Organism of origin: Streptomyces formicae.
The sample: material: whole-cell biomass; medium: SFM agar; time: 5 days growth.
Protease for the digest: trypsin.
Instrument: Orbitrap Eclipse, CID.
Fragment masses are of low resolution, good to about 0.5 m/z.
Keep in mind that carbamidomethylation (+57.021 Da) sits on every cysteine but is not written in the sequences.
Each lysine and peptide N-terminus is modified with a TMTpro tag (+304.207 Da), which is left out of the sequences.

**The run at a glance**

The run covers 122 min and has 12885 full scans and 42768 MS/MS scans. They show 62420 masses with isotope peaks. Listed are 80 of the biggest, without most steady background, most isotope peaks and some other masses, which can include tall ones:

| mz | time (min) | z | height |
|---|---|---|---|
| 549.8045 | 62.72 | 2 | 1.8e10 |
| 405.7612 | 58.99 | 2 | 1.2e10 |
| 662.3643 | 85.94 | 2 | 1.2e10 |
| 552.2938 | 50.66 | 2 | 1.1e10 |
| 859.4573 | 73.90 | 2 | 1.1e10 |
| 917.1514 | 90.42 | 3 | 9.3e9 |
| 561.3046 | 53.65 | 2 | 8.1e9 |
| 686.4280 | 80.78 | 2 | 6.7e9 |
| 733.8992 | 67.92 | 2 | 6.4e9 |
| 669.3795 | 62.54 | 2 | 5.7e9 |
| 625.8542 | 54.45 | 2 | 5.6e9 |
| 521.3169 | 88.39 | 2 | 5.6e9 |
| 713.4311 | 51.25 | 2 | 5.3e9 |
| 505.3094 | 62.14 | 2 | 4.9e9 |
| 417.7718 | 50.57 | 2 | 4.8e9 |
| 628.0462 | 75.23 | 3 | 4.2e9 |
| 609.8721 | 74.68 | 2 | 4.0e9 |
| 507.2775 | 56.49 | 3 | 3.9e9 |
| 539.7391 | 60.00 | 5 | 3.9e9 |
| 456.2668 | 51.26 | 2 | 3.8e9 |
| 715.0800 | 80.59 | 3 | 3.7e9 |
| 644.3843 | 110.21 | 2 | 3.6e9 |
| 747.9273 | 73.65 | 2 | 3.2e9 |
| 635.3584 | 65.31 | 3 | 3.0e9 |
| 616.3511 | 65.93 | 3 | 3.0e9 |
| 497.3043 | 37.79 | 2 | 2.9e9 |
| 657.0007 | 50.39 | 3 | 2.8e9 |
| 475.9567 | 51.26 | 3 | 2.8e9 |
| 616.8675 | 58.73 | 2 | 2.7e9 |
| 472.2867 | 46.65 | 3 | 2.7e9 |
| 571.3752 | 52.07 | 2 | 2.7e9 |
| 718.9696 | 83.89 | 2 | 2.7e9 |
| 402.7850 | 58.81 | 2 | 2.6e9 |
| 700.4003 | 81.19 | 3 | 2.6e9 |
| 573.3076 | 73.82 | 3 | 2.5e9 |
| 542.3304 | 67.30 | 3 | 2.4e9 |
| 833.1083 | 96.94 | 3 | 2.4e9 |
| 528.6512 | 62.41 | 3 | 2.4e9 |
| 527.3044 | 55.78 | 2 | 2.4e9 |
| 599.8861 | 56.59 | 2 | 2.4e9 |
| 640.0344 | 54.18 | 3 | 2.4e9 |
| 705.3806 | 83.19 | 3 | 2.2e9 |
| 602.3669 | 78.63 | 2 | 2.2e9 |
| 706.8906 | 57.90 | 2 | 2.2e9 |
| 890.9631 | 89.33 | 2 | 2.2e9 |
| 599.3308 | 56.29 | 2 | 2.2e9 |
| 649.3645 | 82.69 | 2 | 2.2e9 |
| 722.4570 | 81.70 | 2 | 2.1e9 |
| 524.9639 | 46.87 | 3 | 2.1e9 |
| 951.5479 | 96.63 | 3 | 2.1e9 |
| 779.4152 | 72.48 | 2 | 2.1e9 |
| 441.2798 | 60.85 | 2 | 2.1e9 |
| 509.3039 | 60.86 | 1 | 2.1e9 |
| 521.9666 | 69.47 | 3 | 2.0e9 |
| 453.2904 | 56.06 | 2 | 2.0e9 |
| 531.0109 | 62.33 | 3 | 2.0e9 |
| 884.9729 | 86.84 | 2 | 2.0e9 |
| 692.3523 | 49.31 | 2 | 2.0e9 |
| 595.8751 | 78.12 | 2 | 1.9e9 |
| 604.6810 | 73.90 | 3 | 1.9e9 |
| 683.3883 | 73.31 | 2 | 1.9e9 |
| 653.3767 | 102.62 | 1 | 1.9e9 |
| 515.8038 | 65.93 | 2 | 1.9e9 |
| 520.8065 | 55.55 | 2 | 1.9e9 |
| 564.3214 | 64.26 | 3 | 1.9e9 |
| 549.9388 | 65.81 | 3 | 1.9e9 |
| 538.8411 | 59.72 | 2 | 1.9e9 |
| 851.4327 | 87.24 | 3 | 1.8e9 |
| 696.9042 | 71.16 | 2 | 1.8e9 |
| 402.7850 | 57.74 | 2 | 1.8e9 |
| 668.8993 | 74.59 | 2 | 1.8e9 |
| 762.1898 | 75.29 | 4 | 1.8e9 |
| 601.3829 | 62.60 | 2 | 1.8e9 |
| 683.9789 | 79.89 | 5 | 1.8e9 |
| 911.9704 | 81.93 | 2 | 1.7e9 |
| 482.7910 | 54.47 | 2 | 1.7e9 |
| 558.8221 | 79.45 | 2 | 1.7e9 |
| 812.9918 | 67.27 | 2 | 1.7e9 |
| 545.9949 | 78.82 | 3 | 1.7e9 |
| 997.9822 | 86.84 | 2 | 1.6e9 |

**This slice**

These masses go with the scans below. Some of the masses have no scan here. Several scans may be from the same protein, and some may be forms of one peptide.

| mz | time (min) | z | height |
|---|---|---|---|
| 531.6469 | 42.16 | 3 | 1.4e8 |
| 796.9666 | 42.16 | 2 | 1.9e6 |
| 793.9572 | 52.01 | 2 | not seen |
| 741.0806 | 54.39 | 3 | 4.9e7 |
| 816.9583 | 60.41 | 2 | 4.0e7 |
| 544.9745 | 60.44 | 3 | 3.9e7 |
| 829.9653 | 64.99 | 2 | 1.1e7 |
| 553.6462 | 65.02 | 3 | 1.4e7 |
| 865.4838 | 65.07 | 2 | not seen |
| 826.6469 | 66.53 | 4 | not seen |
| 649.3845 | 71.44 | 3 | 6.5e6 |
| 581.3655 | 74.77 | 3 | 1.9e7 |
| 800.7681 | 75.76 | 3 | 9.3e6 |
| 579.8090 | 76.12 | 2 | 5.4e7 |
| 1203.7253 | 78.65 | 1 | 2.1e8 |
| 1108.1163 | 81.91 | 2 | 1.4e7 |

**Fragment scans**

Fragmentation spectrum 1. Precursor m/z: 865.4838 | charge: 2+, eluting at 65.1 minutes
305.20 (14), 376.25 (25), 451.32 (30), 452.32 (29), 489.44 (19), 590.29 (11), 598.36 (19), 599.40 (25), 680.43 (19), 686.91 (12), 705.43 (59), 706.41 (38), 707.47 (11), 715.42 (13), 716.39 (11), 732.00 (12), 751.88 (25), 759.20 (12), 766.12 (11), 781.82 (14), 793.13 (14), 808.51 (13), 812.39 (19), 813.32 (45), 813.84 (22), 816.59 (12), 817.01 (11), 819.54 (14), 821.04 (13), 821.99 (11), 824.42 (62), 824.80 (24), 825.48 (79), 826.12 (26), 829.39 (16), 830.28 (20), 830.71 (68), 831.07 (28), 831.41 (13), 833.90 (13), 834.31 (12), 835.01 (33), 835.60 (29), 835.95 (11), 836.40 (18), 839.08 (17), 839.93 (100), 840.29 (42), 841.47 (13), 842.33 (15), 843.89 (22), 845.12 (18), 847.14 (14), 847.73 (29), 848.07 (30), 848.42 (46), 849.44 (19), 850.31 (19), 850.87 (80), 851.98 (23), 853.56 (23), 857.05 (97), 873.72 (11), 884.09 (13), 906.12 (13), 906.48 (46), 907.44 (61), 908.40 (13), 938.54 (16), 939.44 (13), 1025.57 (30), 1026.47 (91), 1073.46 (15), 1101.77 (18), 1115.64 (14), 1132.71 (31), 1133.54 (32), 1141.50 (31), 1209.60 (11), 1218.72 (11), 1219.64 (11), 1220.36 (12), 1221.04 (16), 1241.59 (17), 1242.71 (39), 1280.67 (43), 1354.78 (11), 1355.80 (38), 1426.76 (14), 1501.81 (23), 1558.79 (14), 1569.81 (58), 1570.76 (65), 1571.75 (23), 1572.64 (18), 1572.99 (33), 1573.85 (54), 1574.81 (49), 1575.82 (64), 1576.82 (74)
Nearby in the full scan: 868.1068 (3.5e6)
Assignment: ALTDSNPEFK
Estimated probability: 0.90
Fragment ions: 376.25 -> b1 | 451.32 -> y1 | 489.44 -> b2 | 590.29 -> b3 | 598.36 -> y2 | 705.43 -> b4 | 824.42 -> y4 | 906.48 -> b6 | 938.54 -> y5 | 1025.57 -> y6 | 1115.64 -> b8-NH3 | 1132.71 -> b8 | 1241.59 -> y8 | 1354.78 -> y9

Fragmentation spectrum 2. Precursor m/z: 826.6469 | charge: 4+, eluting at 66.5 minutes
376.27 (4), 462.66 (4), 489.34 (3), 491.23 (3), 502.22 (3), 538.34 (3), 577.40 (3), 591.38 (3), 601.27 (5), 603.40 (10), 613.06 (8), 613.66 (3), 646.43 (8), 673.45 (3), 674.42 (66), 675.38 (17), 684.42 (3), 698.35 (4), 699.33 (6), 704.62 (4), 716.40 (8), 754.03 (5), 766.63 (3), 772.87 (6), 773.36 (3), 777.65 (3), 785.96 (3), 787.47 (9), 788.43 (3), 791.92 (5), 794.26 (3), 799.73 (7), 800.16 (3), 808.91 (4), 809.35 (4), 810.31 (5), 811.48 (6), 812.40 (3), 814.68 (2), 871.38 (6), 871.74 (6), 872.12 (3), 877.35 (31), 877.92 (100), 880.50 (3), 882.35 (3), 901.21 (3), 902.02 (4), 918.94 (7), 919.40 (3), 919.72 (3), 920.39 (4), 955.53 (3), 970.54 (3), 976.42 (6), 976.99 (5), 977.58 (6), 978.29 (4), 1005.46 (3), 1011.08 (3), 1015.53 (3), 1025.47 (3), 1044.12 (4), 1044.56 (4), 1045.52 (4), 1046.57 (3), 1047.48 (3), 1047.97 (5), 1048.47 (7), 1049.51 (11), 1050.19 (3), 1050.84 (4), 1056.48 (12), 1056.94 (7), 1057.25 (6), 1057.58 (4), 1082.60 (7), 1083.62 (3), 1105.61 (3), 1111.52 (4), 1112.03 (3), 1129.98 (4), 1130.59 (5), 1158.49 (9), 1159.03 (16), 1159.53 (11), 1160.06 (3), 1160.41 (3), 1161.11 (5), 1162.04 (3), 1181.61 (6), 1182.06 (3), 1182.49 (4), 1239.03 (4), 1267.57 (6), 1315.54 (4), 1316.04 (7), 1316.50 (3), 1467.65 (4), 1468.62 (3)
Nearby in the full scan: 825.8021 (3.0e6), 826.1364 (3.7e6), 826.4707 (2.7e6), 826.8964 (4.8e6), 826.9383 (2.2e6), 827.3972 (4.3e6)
Assignment: ALGGAPGCGFCDGCHTSLVGTHADVEVVR
Estimated probability: 0.99
Fragment ions: 376.27 -> b1 | 489.34 -> b2 | 502.22 -> y4 | 603.40 -> b4 | 646.43 -> a5 | 674.42 -> b5 | 675.38 -> b5 isotope | 716.40 -> y6 | 787.47 -> y7 | 788.43 -> y7 isotope | 877.35 -> y24+++ | 918.94 -> y17++ | 970.54 -> b8-H2O | 1025.47 -> y9 | 1056.48 -> y19++ | 1082.60 -> y10 | 1083.62 -> y10 isotope | 1111.52 -> b19++ | 1158.49 -> y21++ | 1181.61 -> y11 | 1467.65 -> b12 | 1468.62 -> b12 isotope

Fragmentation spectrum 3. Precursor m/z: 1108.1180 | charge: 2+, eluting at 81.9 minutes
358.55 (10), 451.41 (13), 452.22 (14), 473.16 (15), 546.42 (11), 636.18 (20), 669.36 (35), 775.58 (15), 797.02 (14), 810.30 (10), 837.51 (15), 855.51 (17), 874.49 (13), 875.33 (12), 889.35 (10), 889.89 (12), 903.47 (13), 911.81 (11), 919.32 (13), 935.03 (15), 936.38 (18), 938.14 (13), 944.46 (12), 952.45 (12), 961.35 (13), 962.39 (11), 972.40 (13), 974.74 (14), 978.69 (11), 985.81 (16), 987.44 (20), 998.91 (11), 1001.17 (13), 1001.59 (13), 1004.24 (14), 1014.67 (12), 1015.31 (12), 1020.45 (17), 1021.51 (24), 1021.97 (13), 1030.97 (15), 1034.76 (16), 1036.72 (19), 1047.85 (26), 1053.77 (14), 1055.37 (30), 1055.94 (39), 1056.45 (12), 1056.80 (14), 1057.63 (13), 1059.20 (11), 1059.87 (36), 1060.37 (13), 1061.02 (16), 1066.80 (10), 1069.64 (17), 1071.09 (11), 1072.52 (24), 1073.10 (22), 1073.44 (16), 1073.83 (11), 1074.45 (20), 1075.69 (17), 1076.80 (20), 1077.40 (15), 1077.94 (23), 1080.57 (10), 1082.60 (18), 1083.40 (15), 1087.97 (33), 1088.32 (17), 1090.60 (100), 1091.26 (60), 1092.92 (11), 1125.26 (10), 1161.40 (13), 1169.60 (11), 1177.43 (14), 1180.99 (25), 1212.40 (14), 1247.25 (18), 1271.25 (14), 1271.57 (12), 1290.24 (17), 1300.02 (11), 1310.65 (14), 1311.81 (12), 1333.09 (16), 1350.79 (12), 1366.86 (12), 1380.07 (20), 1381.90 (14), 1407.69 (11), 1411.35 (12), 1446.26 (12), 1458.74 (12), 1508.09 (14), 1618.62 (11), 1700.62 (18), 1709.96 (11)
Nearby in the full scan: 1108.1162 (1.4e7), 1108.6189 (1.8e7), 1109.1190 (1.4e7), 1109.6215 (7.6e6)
Assignment: no confident match

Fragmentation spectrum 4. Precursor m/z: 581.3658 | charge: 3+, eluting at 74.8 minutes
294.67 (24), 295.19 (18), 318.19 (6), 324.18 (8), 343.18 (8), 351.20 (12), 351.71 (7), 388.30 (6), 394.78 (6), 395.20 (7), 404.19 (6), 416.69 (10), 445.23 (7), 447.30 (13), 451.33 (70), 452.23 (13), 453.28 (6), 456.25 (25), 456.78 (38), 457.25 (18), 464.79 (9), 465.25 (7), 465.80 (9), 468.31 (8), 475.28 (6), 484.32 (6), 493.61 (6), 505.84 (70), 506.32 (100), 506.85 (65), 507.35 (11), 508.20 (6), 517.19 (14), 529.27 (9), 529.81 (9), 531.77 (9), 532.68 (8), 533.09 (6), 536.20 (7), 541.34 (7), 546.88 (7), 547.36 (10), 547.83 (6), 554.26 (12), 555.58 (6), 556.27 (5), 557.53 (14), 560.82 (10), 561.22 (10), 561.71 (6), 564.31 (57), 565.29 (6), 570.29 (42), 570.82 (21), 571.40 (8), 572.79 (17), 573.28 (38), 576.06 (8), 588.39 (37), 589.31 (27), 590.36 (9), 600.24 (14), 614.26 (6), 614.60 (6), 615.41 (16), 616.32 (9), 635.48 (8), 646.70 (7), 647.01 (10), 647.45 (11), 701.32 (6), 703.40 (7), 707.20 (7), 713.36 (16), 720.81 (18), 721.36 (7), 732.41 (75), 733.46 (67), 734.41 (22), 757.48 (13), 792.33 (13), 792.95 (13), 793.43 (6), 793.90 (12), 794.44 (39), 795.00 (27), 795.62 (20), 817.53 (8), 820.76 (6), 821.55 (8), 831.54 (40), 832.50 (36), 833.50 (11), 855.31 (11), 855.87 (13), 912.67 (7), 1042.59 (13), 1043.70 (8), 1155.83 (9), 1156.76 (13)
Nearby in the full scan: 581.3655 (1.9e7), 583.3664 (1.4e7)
Assignment: VGGVDVPLIHK
Estimated probability: 0.98
Fragment ions: 404.19 -> b1 | 451.33 -> y1 | 452.23 -> y1 isotope | 456.78 -> y5++ | 464.79 -> b7++ | 506.32 -> y6++ | 570.29 -> y2-H2O | 588.39 -> y2 | 646.70 -> b10++ | 732.41 -> b5 | 831.54 -> b6

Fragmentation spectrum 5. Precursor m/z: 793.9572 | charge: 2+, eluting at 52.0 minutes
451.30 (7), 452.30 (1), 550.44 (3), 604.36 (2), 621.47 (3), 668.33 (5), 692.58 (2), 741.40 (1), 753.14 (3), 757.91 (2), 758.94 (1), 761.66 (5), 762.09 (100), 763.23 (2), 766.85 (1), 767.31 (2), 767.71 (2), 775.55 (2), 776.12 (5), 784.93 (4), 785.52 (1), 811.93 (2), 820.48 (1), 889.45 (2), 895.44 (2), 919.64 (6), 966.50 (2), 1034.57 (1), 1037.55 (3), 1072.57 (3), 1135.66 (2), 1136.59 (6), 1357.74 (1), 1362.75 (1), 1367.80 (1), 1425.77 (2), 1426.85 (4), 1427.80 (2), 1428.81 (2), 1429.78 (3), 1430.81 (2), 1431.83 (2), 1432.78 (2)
Assignment: M(ox)TDVQAAVK
Estimated probability: 0.99
Fragment ions: 451.30 -> y1 | 550.44 -> y2 | 604.36 -> y3-NH3 | 621.47 -> y3 | 668.33 -> b3 | 692.58 -> y4 | 784.93 -> p-H2O++ | 895.44 -> b5 | 919.64 -> y6 | 966.50 -> b6 | 1037.55 -> b7 | 1135.66 -> y8 | 1136.59 -> b8

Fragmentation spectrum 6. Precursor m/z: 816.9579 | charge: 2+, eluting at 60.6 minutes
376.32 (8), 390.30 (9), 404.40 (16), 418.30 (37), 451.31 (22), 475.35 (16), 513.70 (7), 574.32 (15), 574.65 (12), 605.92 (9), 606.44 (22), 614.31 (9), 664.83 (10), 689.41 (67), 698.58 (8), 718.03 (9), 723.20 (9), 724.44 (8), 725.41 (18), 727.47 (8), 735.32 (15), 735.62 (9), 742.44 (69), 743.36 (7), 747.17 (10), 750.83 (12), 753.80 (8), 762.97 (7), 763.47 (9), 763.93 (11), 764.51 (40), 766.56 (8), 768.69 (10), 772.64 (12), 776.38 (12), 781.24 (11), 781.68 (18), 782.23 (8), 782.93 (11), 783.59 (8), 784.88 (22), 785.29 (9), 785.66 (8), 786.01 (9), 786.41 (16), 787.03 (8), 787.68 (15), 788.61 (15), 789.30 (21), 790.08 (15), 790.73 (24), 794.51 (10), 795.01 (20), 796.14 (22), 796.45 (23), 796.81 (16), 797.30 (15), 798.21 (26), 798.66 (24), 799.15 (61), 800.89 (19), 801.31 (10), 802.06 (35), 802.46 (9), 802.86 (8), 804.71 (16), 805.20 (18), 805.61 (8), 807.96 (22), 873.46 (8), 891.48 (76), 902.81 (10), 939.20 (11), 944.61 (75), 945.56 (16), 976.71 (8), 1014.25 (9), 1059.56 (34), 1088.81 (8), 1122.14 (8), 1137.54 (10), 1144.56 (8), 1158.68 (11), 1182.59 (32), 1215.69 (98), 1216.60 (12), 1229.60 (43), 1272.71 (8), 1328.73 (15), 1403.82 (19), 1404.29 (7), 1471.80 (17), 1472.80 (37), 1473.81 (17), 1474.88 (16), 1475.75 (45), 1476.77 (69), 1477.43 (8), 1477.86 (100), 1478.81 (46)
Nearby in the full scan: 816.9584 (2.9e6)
Assignment: IGVDSDQYK
Estimated probability: 0.99
Fragment ions: 390.30 -> a1 | 418.30 -> b1 | 451.31 -> y1 | 475.35 -> b2 | 574.32 -> b3 | 614.31 -> y2 | 689.41 -> b4 | 725.41 -> y3-NH3 | 742.44 -> y3 | 743.36 -> y3 isotope | 776.38 -> b5 | 807.96 -> p-H2O++ | 873.46 -> b6-H2O | 891.48 -> b6 | 944.61 -> y5 | 945.56 -> y5 isotope | 1059.56 -> y6 | 1158.68 -> y7 | 1182.59 -> b8 | 1215.69 -> y8 | 1216.60 -> y8 isotope

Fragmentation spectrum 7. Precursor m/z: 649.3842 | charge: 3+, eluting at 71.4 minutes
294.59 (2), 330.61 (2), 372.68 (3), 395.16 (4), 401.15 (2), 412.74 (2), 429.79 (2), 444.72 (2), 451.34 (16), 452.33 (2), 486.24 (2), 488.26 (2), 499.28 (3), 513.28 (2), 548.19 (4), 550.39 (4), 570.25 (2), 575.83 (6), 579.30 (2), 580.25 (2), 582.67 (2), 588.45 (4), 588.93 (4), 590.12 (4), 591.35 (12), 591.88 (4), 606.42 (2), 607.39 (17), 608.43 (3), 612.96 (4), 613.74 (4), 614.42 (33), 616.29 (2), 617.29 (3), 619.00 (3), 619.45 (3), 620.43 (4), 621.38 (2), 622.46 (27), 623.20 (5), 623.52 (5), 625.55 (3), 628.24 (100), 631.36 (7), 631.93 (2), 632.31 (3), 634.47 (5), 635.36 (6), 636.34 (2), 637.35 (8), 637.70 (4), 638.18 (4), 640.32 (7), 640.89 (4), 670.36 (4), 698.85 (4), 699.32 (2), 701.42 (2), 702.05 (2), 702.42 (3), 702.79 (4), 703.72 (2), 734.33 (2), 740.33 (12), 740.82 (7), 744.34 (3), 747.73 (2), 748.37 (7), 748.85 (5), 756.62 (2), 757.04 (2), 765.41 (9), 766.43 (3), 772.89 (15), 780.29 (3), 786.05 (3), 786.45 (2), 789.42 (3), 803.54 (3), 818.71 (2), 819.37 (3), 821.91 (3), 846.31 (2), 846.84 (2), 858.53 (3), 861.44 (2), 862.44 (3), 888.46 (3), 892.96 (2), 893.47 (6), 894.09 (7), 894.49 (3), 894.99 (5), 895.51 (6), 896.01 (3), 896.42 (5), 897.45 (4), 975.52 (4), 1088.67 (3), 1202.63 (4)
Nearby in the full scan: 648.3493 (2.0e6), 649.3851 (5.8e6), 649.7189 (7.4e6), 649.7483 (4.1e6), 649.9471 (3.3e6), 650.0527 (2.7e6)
Assignment: M(ox)ALEPLLNHGVK
Estimated probability: 0.99
Fragment ions: 451.34 -> y1 | 550.39 -> y2 | 591.35 -> y8++ | 607.39 -> y3 | 740.33 -> b11-NH3++ | 765.41 -> b4 | 766.43 -> b4 isotope | 858.53 -> y5 | 862.44 -> b5 | 975.52 -> b6 | 1088.67 -> b7 | 1202.63 -> b8

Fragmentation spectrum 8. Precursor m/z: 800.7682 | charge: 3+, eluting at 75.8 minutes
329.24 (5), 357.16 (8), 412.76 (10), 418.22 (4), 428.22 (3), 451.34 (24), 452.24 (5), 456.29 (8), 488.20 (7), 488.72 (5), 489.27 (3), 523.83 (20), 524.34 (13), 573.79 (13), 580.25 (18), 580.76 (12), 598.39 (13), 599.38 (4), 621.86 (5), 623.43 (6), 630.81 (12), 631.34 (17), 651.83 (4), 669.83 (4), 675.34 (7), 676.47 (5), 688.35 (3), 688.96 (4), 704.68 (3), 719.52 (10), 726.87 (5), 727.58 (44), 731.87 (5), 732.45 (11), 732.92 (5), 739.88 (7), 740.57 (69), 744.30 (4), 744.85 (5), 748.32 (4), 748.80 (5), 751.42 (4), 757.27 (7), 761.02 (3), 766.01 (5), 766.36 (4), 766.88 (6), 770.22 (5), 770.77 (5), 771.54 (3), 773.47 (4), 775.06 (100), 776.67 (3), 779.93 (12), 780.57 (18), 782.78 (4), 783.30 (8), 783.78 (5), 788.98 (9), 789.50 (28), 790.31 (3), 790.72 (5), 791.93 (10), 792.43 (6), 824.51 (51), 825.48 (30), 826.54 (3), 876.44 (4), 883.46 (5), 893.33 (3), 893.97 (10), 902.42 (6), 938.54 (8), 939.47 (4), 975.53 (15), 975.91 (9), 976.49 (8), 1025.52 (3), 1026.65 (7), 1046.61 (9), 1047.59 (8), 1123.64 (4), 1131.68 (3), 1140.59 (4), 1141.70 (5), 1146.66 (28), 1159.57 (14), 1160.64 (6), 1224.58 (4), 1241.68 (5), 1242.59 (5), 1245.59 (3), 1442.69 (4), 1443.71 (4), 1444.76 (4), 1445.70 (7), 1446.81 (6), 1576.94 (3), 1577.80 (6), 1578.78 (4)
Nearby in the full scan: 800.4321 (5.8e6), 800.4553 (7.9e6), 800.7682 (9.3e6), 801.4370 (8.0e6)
Compared with scan 1, the neutral mass is about 670.33 Da heavier. The peaks in common include scan 1's y1, y2, y4, y5, y6 and y8. Moved by the same mass: scan 1's b1 to 1046.61 (b9 here), b2 to 1159.57 (b10 here), b6 to 1576.94 (b14 here).
Assignment: ADLASGGVALTDSNPEFK
Estimated probability: 0.99
Fragment ions: 412.76 -> y4++ | 451.34 -> y1 | 452.24 -> y1 isotope | 523.83 -> b9++ | 580.25 -> b10++ | 598.39 -> y2 | 599.38 -> y2 isotope | 631.34 -> b11++ | 675.34 -> b4 | 688.35 -> b12++ | 727.58 -> y3 | 731.87 -> b13++ | 779.93 -> b14-H2O++ | 788.98 -> b14++ | 824.51 -> y4 | 825.48 -> y4 isotope | 876.44 -> b7 | 938.54 -> y5 | 939.47 -> y5 isotope | 975.91 -> b17++ | 1025.52 -> y6 | 1046.61 -> b9 | 1140.59 -> y7 | 1141.70 -> b10-H2O | 1159.57 -> b10 | 1160.64 -> b10 isotope | 1224.58 -> y8-NH3 | 1241.68 -> y8 | 1444.76 -> b13-H2O | 1576.94 -> b14

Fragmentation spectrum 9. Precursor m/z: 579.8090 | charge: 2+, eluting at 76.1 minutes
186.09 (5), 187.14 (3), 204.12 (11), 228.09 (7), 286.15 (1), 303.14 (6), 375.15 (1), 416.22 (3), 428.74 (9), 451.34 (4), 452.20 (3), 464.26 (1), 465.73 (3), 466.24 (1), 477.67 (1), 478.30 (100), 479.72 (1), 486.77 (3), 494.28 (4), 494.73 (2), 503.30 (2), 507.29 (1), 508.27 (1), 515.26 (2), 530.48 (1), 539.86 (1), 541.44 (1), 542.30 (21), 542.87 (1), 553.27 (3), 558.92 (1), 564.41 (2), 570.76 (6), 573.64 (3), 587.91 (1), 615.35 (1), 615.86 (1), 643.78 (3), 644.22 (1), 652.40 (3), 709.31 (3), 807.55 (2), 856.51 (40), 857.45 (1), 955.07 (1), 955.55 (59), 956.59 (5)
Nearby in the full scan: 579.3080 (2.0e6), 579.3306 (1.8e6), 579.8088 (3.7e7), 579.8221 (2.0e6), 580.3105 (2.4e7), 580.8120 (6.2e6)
Assignment: FEAGFVQG
Estimated probability: 0.99
Fragment ions: 186.09 -> y2-H2O | 204.12 -> y2 | 303.14 -> y3 | 553.27 -> a2 | 570.76 -> p-H2O++ | 652.40 -> b3 | 709.31 -> b4 | 856.51 -> b5 | 857.45 -> b5 isotope | 955.55 -> b6 | 956.59 -> b6 isotope

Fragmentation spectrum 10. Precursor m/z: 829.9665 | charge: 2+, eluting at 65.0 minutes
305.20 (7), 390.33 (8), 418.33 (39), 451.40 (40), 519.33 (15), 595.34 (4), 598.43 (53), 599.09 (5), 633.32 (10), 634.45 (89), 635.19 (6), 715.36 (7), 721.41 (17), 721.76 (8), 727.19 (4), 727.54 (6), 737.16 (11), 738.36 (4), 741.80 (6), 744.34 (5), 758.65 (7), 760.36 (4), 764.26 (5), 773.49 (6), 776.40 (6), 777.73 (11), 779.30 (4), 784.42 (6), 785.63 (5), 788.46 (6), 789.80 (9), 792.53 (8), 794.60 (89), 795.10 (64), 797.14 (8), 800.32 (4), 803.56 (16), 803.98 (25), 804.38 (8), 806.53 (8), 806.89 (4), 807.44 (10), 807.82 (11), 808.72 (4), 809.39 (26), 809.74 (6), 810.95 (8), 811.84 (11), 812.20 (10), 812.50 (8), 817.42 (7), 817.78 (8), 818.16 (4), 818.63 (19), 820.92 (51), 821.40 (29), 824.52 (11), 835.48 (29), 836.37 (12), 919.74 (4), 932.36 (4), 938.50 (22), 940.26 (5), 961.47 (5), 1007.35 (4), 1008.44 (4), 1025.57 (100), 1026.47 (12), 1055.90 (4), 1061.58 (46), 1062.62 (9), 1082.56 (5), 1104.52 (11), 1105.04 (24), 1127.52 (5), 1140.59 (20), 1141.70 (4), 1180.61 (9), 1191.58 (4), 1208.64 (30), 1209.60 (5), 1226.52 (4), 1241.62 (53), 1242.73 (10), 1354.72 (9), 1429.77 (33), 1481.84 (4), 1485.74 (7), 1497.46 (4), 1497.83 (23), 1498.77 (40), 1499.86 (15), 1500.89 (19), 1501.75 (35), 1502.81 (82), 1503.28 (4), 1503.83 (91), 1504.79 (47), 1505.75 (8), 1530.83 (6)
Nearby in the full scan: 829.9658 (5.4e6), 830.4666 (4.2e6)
Against scan 1, this peptide measures about 71.03 Da lighter. The peaks in common include that scan's y1, y2, y4, y5, y6 and y8. Shifted by that mass: that scan's b2 to 418.33 (b1 here), b3 to 519.33 (b2 here), b4 to 634.45 (b3 here), b6 to 835.48 (b5 here), b8 to 1061.58 (b7 here).
Assignment: LTDSNPEFK
Estimated probability: 0.99
Fragment ions: 390.33 -> a1 | 418.33 -> b1 | 451.40 -> y1 | 519.33 -> b2 | 598.43 -> y2 | 634.45 -> b3 | 721.41 -> b4 | 727.54 -> y3 | 806.53 -> y4-H2O | 807.44 -> y4-NH3 or a5 | 817.42 -> b5-H2O | 820.92 -> p-H2O++ | 824.52 -> y4 | 835.48 -> b5 | 836.37 -> b5 isotope | 938.50 -> y5 | 1025.57 -> y6 | 1026.47 -> y6 isotope | 1061.58 -> b7 | 1062.62 -> b7 isotope | 1140.59 -> y7 | 1141.70 -> y7 isotope | 1180.61 -> a8 | 1191.58 -> b8-NH3 | 1208.64 -> b8 | 1209.60 -> b8 isotope | 1241.62 -> y8 | 1242.73 -> y8 isotope

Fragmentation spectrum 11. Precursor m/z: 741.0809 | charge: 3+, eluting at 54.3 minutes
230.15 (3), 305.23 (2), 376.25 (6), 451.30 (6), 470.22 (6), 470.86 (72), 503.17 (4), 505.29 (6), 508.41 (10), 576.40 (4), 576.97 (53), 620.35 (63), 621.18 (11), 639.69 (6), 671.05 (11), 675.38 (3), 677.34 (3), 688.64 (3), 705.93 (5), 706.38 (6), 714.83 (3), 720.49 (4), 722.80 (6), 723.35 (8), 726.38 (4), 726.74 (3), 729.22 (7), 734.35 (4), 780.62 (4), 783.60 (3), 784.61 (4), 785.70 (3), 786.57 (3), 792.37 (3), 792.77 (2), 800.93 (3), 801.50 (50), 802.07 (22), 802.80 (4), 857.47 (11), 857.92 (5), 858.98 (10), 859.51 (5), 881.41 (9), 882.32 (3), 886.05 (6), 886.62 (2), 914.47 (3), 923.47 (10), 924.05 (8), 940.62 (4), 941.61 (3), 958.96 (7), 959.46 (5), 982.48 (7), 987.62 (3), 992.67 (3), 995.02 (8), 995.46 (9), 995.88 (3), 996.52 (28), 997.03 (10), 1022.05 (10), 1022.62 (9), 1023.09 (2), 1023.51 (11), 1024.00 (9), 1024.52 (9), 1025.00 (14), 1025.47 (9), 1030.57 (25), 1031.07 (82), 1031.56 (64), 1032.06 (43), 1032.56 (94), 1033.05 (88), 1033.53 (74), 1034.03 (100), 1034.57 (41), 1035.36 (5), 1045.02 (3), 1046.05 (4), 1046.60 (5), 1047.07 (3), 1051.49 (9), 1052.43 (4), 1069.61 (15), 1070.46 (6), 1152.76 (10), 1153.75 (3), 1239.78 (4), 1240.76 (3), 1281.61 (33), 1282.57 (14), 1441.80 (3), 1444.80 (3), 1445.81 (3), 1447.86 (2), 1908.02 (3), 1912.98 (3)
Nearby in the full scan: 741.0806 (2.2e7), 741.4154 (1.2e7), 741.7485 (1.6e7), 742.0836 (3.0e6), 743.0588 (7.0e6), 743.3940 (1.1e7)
Assignment: AEDGGFTSPDKGK
Estimated probability: 0.99
Fragment ions: 376.25 -> b1 | 451.30 -> y1 | 470.86 -> y3++ | 505.29 -> b2 | 508.41 -> y2 | 576.97 -> y5++ | 620.35 -> b3 | 621.18 -> b3 isotope | 671.05 -> y7++ | 677.34 -> b4 | 706.38 -> a5 | 734.35 -> b5 | 801.50 -> y10++ | 857.47 -> b11++ | 858.98 -> y11++ | 881.41 -> b6 | 882.32 -> b6 isotope | 886.05 -> b12++ | 923.47 -> y12++ | 940.62 -> y3 | 941.61 -> y3 isotope | 982.48 -> b7 | 1051.49 -> b8-H2O | 1052.43 -> b8-H2O isotope | 1069.61 -> b8 | 1070.46 -> b8 isotope | 1152.76 -> y5 | 1153.75 -> y5 isotope | 1239.78 -> y6 | 1240.76 -> y6 isotope | 1281.61 -> b10 | 1282.57 -> b10 isotope

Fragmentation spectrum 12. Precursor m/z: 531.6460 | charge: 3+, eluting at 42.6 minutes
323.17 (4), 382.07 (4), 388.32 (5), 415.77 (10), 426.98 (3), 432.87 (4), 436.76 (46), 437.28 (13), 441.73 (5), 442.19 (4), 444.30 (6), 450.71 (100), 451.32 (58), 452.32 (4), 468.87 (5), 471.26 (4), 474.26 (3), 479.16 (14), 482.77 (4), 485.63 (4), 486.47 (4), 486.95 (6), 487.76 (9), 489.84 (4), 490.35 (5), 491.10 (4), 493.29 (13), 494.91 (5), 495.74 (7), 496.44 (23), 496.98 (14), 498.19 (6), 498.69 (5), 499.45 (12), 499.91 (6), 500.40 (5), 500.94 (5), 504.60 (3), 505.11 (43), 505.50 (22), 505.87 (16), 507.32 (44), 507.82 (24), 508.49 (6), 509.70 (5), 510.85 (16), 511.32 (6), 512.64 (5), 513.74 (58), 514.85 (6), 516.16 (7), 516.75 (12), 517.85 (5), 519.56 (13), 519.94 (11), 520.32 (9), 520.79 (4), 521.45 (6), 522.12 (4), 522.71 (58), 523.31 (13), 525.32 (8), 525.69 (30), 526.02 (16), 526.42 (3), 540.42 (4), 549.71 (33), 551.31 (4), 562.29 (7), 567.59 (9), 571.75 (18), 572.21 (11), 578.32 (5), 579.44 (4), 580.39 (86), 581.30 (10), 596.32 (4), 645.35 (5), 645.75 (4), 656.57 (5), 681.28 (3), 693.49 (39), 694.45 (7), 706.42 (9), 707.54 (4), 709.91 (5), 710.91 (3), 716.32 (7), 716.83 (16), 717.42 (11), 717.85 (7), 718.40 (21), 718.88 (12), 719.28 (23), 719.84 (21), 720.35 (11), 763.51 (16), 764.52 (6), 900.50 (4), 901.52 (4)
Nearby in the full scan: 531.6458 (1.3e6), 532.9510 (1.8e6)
Assignment: TATQGHIEK
Estimated probability: 0.99
Fragment ions: 415.77 -> y4++ | 450.71 -> b6++ | 451.32 -> y1 | 452.32 -> y1 isotope | 507.32 -> b7++ | 525.69 -> p-H2O+++ | 571.75 -> b8++ | 578.32 -> b3 | 580.39 -> y2 | 581.30 -> y2 isotope | 693.49 -> y3 | 694.45 -> y3 isotope | 706.42 -> b4 | 707.54 -> b4 isotope | 763.51 -> b5 | 764.52 -> b5 isotope | 900.50 -> b6

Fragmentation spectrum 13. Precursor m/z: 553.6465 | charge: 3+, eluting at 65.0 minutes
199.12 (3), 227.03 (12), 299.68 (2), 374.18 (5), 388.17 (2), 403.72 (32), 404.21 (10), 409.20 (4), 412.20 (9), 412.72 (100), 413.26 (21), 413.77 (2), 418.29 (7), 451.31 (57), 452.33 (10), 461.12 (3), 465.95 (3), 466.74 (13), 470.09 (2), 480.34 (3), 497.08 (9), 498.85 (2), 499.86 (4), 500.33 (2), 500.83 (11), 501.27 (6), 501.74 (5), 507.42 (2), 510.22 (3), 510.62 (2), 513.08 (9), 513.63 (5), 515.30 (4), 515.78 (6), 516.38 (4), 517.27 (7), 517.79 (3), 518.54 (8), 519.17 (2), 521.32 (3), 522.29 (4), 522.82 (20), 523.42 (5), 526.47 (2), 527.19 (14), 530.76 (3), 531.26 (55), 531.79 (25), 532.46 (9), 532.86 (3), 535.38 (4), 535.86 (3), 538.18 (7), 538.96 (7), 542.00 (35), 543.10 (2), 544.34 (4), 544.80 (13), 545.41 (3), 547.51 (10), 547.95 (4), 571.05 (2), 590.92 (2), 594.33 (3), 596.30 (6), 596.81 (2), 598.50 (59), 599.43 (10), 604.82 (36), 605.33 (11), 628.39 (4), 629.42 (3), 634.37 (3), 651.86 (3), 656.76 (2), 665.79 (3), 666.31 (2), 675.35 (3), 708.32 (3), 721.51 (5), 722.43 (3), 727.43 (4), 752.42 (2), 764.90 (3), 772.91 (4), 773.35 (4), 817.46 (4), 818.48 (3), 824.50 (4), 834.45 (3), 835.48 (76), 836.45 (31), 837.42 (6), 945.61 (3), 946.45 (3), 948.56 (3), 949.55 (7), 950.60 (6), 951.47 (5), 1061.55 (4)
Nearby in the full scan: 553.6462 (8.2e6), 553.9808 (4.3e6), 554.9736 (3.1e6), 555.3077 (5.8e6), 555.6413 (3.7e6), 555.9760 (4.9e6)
The same neutral mass as scan 10, at another charge and at about the same time. Shared peaks include that scan's b3, b4, b5, b7, y1, y2, y3 and y4.
Assignment: LTDSNPEFK
Estimated probability: 0.99
Fragment ions: 404.21 -> y4-NH3++ or y4-H2O++ | 412.72 -> y4++ | 451.31 -> y1 | 452.33 -> y1 isotope | 466.74 -> b6++ | 513.08 -> y6++ | 531.26 -> b7++ | 598.50 -> y2 | 599.43 -> y2 isotope | 604.82 -> b8++ | 634.37 -> b3 | 721.51 -> b4 | 722.43 -> b4 isotope | 727.43 -> y3 | 824.50 -> y4 | 835.48 -> b5 | 836.45 -> b5 isotope | 1061.55 -> b7

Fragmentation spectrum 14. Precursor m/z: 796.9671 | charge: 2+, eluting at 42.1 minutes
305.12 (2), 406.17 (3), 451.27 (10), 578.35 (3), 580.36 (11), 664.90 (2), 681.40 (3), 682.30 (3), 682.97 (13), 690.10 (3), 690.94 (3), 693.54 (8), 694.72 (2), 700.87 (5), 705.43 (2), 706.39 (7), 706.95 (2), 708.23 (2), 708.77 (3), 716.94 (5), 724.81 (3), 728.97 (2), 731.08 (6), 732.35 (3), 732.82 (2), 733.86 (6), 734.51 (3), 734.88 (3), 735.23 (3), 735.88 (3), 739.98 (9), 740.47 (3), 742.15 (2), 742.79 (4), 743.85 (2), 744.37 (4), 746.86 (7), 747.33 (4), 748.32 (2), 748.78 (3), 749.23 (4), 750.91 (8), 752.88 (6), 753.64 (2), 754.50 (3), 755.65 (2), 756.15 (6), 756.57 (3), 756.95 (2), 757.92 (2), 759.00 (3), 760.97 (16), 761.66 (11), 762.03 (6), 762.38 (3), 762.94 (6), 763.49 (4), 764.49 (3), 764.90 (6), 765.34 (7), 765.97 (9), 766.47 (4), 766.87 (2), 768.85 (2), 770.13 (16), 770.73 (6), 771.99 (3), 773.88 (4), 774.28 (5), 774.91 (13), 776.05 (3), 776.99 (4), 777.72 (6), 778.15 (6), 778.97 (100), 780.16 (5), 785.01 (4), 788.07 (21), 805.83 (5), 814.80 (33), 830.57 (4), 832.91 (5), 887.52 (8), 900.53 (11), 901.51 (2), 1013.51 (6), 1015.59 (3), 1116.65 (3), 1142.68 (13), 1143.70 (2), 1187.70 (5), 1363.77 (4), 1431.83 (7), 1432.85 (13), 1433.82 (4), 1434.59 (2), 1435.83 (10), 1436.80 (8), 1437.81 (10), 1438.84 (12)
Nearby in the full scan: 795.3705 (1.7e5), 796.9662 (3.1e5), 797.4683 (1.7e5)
The same neutral mass as scan 12, at another charge. Recurring here: that scan's b3, b4, b5, b6, y1, y2 and y3.
Assignment: TATQGHIEK
Estimated probability: 0.90
Fragment ions: 406.17 -> b1 | 451.27 -> y1 | 578.35 -> b3 | 580.36 -> y2 | 693.54 -> y3 | 694.72 -> y3 isotope | 706.39 -> b4 | 763.49 -> b5 | 788.07 -> p-H2O++ | 830.57 -> y4 | 887.52 -> y5 | 900.53 -> b6 | 901.51 -> b6 isotope | 1013.51 -> b7 | 1015.59 -> y6 | 1116.65 -> y7 | 1142.68 -> b8 | 1143.70 -> b8 isotope | 1187.70 -> y8

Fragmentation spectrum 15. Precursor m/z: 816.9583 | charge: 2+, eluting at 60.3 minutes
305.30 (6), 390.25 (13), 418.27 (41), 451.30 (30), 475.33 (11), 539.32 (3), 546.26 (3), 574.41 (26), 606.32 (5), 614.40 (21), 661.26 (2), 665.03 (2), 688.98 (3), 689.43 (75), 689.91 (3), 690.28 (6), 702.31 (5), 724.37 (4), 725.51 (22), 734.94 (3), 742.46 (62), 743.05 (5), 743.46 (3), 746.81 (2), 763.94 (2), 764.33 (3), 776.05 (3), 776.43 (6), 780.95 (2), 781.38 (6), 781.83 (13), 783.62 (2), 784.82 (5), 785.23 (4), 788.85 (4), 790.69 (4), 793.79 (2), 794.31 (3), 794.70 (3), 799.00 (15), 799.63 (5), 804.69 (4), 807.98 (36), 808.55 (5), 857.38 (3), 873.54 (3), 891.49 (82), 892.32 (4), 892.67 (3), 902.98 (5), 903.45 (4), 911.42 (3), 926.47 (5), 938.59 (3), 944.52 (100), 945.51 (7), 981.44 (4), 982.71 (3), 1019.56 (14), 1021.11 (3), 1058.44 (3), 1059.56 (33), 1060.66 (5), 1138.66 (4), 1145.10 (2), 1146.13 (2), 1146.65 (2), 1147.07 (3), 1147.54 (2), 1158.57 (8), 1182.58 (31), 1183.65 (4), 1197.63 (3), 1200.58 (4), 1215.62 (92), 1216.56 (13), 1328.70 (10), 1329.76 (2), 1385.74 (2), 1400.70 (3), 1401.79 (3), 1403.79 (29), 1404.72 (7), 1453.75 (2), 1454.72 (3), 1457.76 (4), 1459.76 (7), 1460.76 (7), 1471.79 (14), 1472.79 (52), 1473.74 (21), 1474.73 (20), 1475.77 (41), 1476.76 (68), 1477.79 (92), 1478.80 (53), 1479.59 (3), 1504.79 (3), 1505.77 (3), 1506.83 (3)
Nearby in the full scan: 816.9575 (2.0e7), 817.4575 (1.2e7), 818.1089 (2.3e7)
The same precursor as scan 6 and at about the same time. Recurring here: scan 6's b8, y1, y2, y3, y5, y6, y7 and y8.
Assignment: IGVDSDQYK
Estimated probability: 0.99
Fragment ions: 390.25 -> a1 | 418.27 -> b1 | 451.30 -> y1 | 475.33 -> b2 | 574.41 -> b3 | 614.40 -> y2 | 689.43 -> b4 | 725.51 -> y3-NH3 | 742.46 -> y3 | 776.43 -> b5 | 807.98 -> p-H2O++ | 873.54 -> b6-H2O | 891.49 -> b6 | 892.32 -> b6 isotope | 926.47 -> y5-H2O | 944.52 -> y5 | 945.51 -> y5 isotope | 1019.56 -> b7 | 1059.56 -> y6 | 1060.66 -> y6 isotope | 1158.57 -> y7 | 1182.58 -> b8 | 1183.65 -> b8 isotope | 1197.63 -> y8-H2O | 1215.62 -> y8 | 1216.56 -> y8 isotope

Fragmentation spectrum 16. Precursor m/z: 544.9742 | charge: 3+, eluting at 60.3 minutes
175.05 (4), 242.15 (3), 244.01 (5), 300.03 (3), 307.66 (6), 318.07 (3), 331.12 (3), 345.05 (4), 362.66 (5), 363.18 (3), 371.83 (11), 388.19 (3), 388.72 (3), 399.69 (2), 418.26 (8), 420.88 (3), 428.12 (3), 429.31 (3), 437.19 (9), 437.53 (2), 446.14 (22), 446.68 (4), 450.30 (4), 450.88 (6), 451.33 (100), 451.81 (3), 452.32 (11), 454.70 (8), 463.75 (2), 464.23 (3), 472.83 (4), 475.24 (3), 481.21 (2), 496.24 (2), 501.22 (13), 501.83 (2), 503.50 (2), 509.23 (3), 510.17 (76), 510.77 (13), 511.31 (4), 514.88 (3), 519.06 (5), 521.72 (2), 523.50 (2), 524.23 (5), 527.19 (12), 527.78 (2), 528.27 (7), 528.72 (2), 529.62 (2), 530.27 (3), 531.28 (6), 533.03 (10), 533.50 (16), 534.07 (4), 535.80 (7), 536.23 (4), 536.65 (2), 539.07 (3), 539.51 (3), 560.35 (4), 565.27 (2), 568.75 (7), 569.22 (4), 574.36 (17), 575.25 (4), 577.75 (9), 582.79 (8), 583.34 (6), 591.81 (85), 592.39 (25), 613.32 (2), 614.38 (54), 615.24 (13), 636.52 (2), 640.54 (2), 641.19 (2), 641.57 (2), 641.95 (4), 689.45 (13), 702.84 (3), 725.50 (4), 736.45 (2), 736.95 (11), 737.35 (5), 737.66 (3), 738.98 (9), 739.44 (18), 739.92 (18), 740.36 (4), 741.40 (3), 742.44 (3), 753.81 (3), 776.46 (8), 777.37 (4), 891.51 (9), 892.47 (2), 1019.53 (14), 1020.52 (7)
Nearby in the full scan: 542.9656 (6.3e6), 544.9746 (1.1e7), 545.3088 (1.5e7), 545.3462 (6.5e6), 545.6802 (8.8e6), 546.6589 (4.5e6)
The same neutral mass as scan 6, in a different charge state and at about the same time. The peaks in common include that scan's b1, b2, b3, b4, b5, b6, y1 and y2.
Assignment: IGVDSDQYK
Estimated probability: 0.99
Fragment ions: 371.83 -> y3++ | 418.26 -> b1 | 437.19 -> b6-H2O++ | 446.14 -> b6++ | 451.33 -> y1 | 475.24 -> b2 | 501.22 -> b7-H2O++ | 510.17 -> b7++ | 530.27 -> y6++ | 574.36 -> b3 | 575.25 -> b3 isotope | 591.81 -> b8++ | 614.38 -> y2 | 615.24 -> y2 isotope | 689.45 -> b4 | 776.46 -> b5 | 777.37 -> b5 isotope | 891.51 -> b6 | 892.47 -> b6 isotope | 1019.53 -> b7 | 1020.52 -> b7 isotope

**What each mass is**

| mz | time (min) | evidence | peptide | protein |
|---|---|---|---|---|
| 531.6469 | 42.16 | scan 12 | TATQGHIEK | Nucleoside ABC transporter, periplasmic nucleoside-binding protein (A0A291QET9) |
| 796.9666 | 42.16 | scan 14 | TATQGHIEK | Nucleoside ABC transporter, periplasmic nucleoside-binding protein (A0A291QET9) |
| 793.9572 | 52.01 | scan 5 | M(ox)TDVQAAVK | Nucleoside ABC transporter, periplasmic nucleoside-binding protein (A0A291QET9) |
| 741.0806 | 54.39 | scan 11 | AEDGGFTSPDKGK | Nucleoside ABC transporter, periplasmic nucleoside-binding protein (A0A291QET9) |
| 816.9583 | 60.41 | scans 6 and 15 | IGVDSDQYK | Nucleoside ABC transporter, periplasmic nucleoside-binding protein (A0A291QET9) |
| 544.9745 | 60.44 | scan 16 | IGVDSDQYK | Nucleoside ABC transporter, periplasmic nucleoside-binding protein (A0A291QET9) |
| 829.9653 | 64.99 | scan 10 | LTDSNPEFK | Nucleoside ABC transporter, periplasmic nucleoside-binding protein (A0A291QET9) |
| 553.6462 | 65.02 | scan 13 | LTDSNPEFK | Nucleoside ABC transporter, periplasmic nucleoside-binding protein (A0A291QET9) |
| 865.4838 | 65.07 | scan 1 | ALTDSNPEFK | Nucleoside ABC transporter, periplasmic nucleoside-binding protein (A0A291QET9) |
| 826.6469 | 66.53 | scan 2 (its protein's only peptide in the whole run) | ALGGAPGCGFCDGCHTSLVGTHADVEVVR | DNA polymerase III delta prime subunit (A0A291QCZ8) (rests on one peptide) |
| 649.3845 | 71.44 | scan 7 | M(ox)ALEPLLNHGVK | cobT |
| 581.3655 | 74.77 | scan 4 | VGGVDVPLIHK | Nucleoside ABC transporter, periplasmic nucleoside-binding protein (A0A291QET9) |
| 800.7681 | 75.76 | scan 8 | ADLASGGVALTDSNPEFK | Nucleoside ABC transporter, periplasmic nucleoside-binding protein (A0A291QET9) |
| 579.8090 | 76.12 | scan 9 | FEAGFVQG | Nucleoside ABC transporter, periplasmic nucleoside-binding protein (A0A291QET9) |
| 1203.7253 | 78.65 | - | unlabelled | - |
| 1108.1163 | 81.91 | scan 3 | unlabelled | - |

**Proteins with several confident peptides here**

- Scans 1, 4, 5, 6, 8, 9, 10, 11, 12, 13, 14, 15 and 16: 9 peptides of Nucleoside ABC transporter, periplasmic nucleoside-binding protein (KY5_5018, A0A291QET9). These scans cover residues 170-188, 207-228, 256-264, 306-323 and 325-333 of its 350 residues.